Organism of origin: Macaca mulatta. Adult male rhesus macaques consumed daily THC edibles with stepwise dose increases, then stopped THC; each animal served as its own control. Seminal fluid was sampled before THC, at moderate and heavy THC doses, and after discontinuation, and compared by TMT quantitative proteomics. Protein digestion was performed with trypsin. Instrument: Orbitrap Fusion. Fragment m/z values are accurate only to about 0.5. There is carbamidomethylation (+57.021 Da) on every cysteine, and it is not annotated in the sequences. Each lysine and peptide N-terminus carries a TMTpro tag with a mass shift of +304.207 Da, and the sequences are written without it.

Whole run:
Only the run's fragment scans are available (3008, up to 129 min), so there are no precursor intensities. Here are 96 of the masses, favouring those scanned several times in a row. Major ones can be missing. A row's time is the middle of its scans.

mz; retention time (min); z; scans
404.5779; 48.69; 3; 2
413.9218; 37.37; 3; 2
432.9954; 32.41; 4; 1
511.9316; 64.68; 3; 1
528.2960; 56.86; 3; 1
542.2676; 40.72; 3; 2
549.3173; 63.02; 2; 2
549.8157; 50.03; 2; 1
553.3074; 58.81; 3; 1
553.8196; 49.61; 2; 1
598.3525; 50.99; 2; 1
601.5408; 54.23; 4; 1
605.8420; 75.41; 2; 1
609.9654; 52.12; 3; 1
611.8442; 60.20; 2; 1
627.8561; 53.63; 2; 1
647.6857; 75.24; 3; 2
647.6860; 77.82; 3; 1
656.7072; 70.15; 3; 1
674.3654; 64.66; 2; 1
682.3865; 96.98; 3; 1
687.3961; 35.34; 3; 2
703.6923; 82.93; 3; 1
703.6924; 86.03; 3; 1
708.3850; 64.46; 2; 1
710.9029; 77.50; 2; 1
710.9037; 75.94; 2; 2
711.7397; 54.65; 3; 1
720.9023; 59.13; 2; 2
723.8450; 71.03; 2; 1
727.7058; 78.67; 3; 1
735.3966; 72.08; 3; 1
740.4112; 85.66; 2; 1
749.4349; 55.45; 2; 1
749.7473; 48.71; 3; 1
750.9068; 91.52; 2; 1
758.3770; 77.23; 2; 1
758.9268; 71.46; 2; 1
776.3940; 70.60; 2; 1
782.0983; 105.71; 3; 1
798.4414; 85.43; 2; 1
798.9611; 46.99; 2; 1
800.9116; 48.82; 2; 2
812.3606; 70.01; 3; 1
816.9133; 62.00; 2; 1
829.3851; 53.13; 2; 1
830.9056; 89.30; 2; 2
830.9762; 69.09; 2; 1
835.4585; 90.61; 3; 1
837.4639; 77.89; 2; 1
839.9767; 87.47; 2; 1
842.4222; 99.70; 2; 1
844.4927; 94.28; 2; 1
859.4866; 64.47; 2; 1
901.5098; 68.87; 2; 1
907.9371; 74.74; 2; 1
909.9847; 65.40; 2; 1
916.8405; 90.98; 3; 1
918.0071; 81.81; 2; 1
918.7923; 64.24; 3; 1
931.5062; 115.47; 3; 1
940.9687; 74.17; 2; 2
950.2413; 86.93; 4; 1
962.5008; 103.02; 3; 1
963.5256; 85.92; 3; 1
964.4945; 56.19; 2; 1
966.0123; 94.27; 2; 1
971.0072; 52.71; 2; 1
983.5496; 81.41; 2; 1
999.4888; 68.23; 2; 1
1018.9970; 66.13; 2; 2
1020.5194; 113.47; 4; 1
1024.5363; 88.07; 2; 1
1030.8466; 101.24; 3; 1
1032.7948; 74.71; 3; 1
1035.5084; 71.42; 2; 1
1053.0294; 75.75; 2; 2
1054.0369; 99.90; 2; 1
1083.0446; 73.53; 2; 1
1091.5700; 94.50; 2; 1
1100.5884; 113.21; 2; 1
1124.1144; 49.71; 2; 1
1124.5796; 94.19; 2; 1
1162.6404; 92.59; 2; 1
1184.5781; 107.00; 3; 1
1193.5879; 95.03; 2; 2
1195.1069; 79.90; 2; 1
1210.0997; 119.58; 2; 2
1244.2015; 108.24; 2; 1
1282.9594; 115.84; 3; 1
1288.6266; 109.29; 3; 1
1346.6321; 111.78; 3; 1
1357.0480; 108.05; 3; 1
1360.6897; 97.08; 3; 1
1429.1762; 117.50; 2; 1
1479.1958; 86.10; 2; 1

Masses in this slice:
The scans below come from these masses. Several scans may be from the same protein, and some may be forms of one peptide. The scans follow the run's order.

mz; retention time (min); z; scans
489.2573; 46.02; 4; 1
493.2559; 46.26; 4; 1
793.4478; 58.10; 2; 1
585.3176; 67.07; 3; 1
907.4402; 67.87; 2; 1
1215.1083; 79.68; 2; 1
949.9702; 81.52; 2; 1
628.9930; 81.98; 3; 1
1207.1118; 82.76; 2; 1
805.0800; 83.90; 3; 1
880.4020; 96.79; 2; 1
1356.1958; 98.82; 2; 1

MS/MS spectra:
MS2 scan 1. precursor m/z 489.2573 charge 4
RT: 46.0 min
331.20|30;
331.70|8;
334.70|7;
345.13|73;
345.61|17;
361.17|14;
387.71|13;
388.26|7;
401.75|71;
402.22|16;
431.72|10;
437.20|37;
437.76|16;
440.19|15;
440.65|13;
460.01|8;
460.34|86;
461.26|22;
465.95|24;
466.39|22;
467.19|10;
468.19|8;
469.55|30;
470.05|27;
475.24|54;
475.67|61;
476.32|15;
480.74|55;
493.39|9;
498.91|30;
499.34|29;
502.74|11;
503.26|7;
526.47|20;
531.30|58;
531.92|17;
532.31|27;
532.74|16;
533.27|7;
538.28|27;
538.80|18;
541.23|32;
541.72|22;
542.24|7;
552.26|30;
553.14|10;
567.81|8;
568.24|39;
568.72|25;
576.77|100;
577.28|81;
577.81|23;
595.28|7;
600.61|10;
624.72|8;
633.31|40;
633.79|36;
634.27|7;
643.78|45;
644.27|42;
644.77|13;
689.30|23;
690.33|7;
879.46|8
Suggested sequence: SCHLAMAPNHAVVSR
Confidence: 99%
Alternatives: n/a
Source protein: Lactotransferrin (LTF, F7BYZ5)
Assigned peaks: y6++ at 334.70, b3++ at 345.13, y3 at 361.17, b4++ at 401.75, b5++ at 437.20, y8++ at 440.19, y4 at 460.34, y4 isotope at 461.26, y9++ at 475.67, b6++ at 502.74, y5 at 531.30, b7++ at 538.28, y10++ at 541.23, b2 at 552.26, b2 isotope at 553.14, y11-H2O++ at 567.81, y11++ at 576.77, y12++ at 633.31, b9++ at 643.78, b3 at 689.30, b3 isotope at 690.33, y8 at 879.46

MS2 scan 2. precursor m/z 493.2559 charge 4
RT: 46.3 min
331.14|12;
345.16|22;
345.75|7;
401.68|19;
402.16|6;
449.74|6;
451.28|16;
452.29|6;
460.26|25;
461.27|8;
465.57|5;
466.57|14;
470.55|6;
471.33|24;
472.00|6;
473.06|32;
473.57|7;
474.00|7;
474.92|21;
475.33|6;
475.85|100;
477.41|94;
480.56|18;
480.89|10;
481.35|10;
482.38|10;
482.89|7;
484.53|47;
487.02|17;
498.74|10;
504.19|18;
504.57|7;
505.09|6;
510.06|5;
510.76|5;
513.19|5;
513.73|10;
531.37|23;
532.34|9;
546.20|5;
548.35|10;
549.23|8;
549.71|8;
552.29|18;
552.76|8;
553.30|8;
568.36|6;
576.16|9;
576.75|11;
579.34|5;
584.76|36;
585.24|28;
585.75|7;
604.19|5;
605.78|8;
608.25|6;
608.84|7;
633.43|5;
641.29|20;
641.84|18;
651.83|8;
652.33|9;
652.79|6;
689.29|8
Compared with scan 1, the neutral mass is about 15.99 Da heavier. Shared peaks include that scan's b2, b3, y4, y5 and y9++. Shifted by that mass, divided by the ion's charge: scan 1's b9++ to 651.83, y11++ to 584.76, y12++ to 641.29.
Suggested sequence: SCHLAM(+15.99)APNHAVVSR
Confidence: 99%
Alternatives: n/a
Source protein: Lactotransferrin (LTF, F7BYZ5)
Assigned peaks: y4 at 460.26, y4 isotope at 461.27, y9++ at 475.85, y5 at 531.37, y5 isotope at 532.34, b2 at 552.29, y11++ at 584.76, y12++ at 641.29, b9++ at 651.83, b3 at 689.29

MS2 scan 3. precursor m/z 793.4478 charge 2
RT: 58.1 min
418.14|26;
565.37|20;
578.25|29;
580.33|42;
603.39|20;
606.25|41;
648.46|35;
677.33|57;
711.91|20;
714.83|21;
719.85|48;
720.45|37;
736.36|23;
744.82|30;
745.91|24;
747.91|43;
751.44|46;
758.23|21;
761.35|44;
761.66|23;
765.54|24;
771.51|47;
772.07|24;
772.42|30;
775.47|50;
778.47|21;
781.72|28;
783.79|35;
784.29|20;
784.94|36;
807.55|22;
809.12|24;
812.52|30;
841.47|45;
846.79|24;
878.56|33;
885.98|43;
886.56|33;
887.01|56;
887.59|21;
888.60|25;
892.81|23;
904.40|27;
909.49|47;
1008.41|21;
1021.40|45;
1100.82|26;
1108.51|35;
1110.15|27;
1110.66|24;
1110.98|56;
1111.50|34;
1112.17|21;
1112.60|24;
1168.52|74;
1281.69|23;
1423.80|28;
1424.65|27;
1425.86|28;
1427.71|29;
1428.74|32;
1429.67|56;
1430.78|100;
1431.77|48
Suggested sequence: LCVGTGENK
Confidence: 99%
Alternatives: n/a
Source protein: Lactotransferrin (LTF, F7BYZ5)
Assigned peaks: b1 at 418.14, y2 at 565.37, b2 at 578.25, b3 at 677.33, y4 at 751.44, p-H2O++ at 784.29, y6 at 909.49, y7 at 1008.41, b7 at 1021.40, y8 at 1168.52

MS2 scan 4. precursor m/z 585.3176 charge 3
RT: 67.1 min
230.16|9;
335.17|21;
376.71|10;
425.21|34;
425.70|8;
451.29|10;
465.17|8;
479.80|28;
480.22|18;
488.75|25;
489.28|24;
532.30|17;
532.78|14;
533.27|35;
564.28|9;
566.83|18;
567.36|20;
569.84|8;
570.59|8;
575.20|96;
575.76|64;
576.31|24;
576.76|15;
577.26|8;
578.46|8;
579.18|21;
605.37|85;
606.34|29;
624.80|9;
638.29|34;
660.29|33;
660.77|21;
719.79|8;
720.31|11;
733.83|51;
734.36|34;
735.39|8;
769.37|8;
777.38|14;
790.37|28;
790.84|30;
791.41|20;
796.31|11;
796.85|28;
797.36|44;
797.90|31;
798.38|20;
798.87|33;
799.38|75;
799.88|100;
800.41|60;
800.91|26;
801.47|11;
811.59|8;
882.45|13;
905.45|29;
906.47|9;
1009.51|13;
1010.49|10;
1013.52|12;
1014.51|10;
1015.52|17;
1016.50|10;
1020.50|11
Suggested sequence: CLRDGAGDVAFIR
Confidence: 99%
Alternatives: n/a
Source protein: Lactotransferrin (LTF, F7BYZ5)
Assigned peaks: y8++ or b4++ at 425.21, b1 at 465.17, b6++ or y4-NH3 at 489.28, b8++ at 575.20, y5 at 605.37, y5 isotope at 606.34, b9++ at 624.80, b10++ at 660.29, y6 at 720.31, b11++ at 733.83, b3 at 734.36, b3 isotope at 735.39, y7 at 777.38, b12++ at 790.84, y9 at 905.45, y10 at 1020.50

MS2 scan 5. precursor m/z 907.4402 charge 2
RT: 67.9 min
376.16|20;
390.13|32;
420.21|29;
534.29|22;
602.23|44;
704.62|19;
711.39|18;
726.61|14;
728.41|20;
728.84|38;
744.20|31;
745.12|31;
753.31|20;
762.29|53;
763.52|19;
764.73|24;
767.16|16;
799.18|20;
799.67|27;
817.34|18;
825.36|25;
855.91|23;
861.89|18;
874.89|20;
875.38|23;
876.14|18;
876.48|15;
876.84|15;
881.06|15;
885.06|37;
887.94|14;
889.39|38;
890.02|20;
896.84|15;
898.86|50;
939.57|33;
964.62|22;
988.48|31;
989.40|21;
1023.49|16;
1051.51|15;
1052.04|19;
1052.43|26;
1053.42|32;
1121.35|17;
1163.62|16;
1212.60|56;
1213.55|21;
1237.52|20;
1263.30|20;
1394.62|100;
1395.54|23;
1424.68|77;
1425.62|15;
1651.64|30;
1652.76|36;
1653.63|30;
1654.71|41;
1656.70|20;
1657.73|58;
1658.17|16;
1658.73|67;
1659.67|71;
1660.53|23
Suggested sequence: DNYELLCPDNTR
Confidence: 99%
Alternatives: n/a
Source protein: Lactotransferrin (LTF, F7BYZ5)
Assigned peaks: y3 at 390.13, b1 at 420.21, b2 at 534.29, y5 at 602.23, y6 at 762.29, y7 at 875.38, b5 at 939.57, y8 at 988.48, y8 isotope at 989.40, b6 at 1052.43, b7 at 1212.60, b7 isotope at 1213.55, y11 at 1394.62, y11 isotope at 1395.54, b9 at 1424.68, b9 isotope at 1425.62

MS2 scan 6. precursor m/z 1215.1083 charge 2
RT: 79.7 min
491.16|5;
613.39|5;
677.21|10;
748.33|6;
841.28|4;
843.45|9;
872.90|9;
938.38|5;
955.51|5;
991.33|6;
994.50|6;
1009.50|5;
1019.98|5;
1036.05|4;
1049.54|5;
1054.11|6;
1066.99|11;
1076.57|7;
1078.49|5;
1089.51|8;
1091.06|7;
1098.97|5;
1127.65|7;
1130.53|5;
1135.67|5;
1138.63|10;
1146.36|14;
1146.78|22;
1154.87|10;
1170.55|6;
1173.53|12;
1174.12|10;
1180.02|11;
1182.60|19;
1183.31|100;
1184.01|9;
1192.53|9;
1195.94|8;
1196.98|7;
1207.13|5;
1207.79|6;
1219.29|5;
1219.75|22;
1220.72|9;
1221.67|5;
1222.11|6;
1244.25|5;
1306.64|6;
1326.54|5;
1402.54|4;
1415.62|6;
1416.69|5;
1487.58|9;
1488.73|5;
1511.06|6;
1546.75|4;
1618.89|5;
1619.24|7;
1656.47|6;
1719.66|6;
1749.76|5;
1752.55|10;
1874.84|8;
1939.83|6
Suggested sequence: GEADAM(+15.99)SLDGGYVYTAGK
Confidence: 90%
Alternatives: n/a
Source protein: Lactotransferrin (LTF, F7BYZ5)
Assigned peaks: b4 at 677.21, b5 at 748.33, y13++ at 841.28, y5 at 843.45, b9-H2O at 1192.53, y9 at 1219.75, y9 isotope at 1220.72, b11-H2O at 1306.64, b12 at 1487.58, b12 isotope at 1488.73, b14 at 1749.76, y14 at 1752.55

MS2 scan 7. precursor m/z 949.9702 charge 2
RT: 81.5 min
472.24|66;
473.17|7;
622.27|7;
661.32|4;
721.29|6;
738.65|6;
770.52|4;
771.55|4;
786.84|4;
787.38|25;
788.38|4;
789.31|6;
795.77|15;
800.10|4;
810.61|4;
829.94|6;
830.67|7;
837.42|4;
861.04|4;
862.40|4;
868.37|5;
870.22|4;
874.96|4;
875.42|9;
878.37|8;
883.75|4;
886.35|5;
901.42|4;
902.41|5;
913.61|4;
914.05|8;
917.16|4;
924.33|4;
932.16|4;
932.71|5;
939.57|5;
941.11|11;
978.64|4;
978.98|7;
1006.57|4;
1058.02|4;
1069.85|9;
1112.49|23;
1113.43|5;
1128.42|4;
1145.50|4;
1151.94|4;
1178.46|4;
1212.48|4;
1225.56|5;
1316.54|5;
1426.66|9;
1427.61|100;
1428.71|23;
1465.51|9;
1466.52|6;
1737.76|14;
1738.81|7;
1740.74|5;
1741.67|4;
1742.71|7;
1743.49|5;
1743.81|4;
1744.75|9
Suggested sequence: ESTVFEDLSDPAER
Confidence: 99%
Alternatives: n/a
Source protein: Lactotransferrin (LTF, F7BYZ5)
Assigned peaks: y4 at 472.24, y4 isotope at 473.17, b3 at 622.27, b4 at 721.29, y7 at 787.38, y7 isotope at 788.38, b5 at 868.37, y8 at 902.41, p-H2O++ at 941.11, b7 at 1112.49, b7 isotope at 1113.43, y10 at 1178.46, b8 at 1225.56, b10 at 1427.61, b10 isotope at 1428.71, y13 at 1465.51, y13 isotope at 1466.52

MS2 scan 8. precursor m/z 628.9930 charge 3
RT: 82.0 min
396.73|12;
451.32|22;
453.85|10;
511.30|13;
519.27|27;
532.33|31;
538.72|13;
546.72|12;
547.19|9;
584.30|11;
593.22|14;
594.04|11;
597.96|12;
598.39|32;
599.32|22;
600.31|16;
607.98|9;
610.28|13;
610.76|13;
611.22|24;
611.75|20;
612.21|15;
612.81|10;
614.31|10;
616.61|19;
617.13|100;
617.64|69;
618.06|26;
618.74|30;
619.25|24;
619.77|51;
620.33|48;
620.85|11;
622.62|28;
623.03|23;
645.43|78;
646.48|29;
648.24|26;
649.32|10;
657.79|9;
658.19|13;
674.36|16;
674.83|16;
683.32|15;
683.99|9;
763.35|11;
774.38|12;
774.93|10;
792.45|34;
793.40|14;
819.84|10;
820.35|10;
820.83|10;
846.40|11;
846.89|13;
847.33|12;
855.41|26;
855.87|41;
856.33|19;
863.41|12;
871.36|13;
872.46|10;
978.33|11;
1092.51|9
Suggested sequence: NLLFNDNTECLAR at M+1
Confidence: 99%
Alternatives: n/a
Source protein: Lactotransferrin (LTF, F7BYZ5)
Assigned peaks: b6++ at 511.30, y4 at 519.27, b2 at 532.33, y9++ at 546.72, y10++ at 620.33, b3 at 645.43, b3 isotope at 646.48, y5 at 648.24, y5 isotope at 649.32, b9++ at 683.32, b10++ at 763.35, b4 at 792.45, b4 isotope at 793.40, b11++ at 819.84, y7-NH3 or b12-H2O++ at 846.40, b12++ at 855.87, y7 at 863.41, y8 at 978.33, y9 at 1092.51

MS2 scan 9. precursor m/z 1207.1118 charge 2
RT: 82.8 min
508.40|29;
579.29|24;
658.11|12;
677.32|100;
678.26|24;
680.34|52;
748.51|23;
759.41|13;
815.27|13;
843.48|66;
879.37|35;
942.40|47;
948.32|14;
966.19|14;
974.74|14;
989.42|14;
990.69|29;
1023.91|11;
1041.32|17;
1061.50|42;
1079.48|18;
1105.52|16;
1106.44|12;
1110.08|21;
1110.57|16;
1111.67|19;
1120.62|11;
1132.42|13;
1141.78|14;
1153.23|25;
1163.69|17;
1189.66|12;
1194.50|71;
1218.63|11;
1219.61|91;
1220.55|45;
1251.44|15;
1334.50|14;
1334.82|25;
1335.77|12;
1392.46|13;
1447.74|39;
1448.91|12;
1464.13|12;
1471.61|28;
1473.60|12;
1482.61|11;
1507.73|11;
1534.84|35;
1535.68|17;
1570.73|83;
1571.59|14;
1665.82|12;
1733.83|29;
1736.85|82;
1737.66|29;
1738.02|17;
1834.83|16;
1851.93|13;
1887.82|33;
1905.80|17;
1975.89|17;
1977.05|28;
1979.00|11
Against scan 6, the neutral mass is about 15.99 Da lighter. Recurring here: scan 6's b4, y5 and y9. Moved by the same mass: that scan's b12 to 1471.61, b14 to 1733.83, y14 to 1736.85.
Suggested sequence: GEADAMSLDGGYVYTAGK
Confidence: 99%
Alternatives: n/a
Source protein: Lactotransferrin (LTF, F7BYZ5)
Assigned peaks: y2 at 508.40, y3 at 579.29, b4 at 677.32, b4 isotope at 678.26, y4 at 680.34, y5 at 843.48, b6 at 879.37, y6 at 942.40, b7-H2O at 948.32, b8-H2O at 1061.50, b8 at 1079.48, y7 at 1105.52, y7 isotope at 1106.44, b9 at 1194.50, y9 at 1219.61, y9 isotope at 1220.55, b10 at 1251.44, y11 at 1447.74, y11 isotope at 1448.91, b12 at 1471.61, y12 at 1534.84, y12 isotope at 1535.68, b13 at 1570.73, b13 isotope at 1571.59, y13 at 1665.82, b14 at 1733.83, y14 at 1736.85, y14 isotope at 1737.66, b15 at 1834.83, y15 at 1851.93, b16-H2O at 1887.82, b16 at 1905.80

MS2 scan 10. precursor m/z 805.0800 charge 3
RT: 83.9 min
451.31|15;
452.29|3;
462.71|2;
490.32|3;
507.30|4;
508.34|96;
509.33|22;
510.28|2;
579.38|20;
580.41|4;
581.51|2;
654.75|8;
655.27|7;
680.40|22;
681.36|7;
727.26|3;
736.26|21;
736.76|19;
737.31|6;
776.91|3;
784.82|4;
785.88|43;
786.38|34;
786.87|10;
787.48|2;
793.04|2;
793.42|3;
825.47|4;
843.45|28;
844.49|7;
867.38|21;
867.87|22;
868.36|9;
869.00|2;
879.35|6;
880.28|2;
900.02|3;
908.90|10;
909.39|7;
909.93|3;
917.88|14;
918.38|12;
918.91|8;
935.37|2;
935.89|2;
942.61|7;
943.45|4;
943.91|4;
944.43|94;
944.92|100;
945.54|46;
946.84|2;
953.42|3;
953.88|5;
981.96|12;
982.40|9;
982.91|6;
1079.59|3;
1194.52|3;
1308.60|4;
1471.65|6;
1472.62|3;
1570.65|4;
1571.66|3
The same neutral mass as scan 9, at another charge. The peaks in common include scan 9's b9, b12, b13, y2, y3, y4, y5 and y6.
Suggested sequence: GEADAMSLDGGYVYTAGK
Confidence: 99%
Alternatives: n/a
Source protein: Lactotransferrin (LTF, F7BYZ5)
Assigned peaks: y1 at 451.31, y1 isotope at 452.29, y2-H2O at 490.32, y2 at 508.34, y2 isotope at 509.33, y3 at 579.38, y3 isotope at 580.41, b11++ at 654.75, y4 at 680.40, y4 isotope at 681.36, b12++ at 736.26, b13-H2O++ at 776.91, b13++ at 785.88, y5-H2O at 825.47, y5 at 843.45, y5 isotope at 844.49, b14++ at 867.87, b6 at 879.35, b6 isotope at 880.28, b15-H2O++ at 908.90, b15++ at 917.88, y6 at 942.61, y6 isotope at 943.45, b16-H2O++ at 944.92, b17++ at 981.96, b8 at 1079.59, b9 at 1194.52, b11 at 1308.60, b12 at 1471.65, b12 isotope at 1472.62, b13 at 1570.65, b13 isotope at 1571.66

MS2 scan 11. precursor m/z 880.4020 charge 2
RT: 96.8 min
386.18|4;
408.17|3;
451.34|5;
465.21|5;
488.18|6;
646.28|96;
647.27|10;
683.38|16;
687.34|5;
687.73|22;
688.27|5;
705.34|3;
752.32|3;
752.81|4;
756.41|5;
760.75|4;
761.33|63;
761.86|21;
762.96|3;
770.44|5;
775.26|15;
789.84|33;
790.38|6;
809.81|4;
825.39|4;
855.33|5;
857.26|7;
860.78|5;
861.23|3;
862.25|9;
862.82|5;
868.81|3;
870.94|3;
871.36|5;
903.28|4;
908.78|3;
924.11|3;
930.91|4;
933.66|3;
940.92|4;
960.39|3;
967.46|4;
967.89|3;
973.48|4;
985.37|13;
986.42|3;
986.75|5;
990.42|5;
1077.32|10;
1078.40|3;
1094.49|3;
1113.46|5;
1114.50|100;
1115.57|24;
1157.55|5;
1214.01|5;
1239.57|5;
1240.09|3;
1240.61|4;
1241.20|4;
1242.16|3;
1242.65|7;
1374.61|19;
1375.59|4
Suggested sequence: CAFSSQEPYFGY
Confidence: 99%
Alternatives: n/a
Source protein: Lactotransferrin (LTF, F7BYZ5)
Assigned peaks: y3 at 386.18, b1 at 465.21, y5 at 646.28, y5 isotope at 647.27, b3 at 683.38, b4-H2O at 752.32, b4 at 770.44, y6 at 775.26, p-H2O++ at 871.36, y7 at 903.28, b6-H2O at 967.46, b6 at 985.37, b6 isotope at 986.42, y8 at 990.42, y9 at 1077.32, y9 isotope at 1078.40, b7 at 1114.50, b7 isotope at 1115.57, b9 at 1374.61, b9 isotope at 1375.59

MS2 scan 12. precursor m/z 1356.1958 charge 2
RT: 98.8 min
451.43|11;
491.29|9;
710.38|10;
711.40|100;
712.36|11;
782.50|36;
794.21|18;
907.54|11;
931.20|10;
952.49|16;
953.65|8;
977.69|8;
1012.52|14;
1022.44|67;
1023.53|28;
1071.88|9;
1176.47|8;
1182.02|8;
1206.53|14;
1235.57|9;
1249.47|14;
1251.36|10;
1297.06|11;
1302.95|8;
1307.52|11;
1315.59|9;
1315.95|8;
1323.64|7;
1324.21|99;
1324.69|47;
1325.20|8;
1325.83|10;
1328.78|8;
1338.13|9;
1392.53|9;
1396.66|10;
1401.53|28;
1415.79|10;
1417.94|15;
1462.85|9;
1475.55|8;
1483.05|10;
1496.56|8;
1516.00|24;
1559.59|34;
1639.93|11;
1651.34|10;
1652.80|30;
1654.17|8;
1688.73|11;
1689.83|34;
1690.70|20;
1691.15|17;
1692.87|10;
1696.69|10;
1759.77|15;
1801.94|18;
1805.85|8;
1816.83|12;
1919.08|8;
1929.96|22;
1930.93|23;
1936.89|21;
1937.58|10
Suggested sequence: ADAMTLDGGLM(+15.99)YEAGLAPYK
Confidence: 99%
Alternatives: n/a
Source protein: Lactotransferrin (LTF, F7BYZ5)
Assigned peaks: b2 at 491.29, y3 at 711.40, y3 isotope at 712.36, y4 at 782.50, b5 at 794.21, b6 at 907.54, y6 at 952.49, y6 isotope at 953.65, b7 at 1022.44, y7 at 1023.53, b10 at 1249.47, y9 at 1315.59, b11 at 1396.66, b12 at 1559.59, b13 at 1688.73, y13 at 1689.83, y13 isotope at 1690.70, b14 at 1759.77, b15 at 1816.83, b16 at 1929.96, b16 isotope at 1930.93

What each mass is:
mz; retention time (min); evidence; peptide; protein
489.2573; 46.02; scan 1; SCHLAMAPNHAVVSR; LTF
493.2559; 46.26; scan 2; SCHLAM(+15.99)APNHAVVSR; LTF
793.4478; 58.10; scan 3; LCVGTGENK; LTF
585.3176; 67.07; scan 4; CLRDGAGDVAFIR; LTF
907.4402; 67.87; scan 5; DNYELLCPDNTR; LTF
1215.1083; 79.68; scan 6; GEADAM(+15.99)SLDGGYVYTAGK; LTF
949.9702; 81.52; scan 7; ESTVFEDLSDPAER; LTF
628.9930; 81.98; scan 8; NLLFNDNTECLAR at M+1; LTF
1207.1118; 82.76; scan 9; GEADAMSLDGGYVYTAGK; LTF
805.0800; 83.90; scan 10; GEADAMSLDGGYVYTAGK; LTF
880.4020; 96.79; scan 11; CAFSSQEPYFGY; LTF
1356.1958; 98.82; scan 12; ADAMTLDGGLM(+15.99)YEAGLAPYK; LTF

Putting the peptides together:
- Scans 1, 2, 3, 4, 5, 6, 7, 8, 9, 10, 11 and 12: 9 peptides of Lactotransferrin (LTF, F7BYZ5). These scans cover residues 73-92, 191-211, 217-255, 443-460, 644-658 and 696-708 of its 747 residues.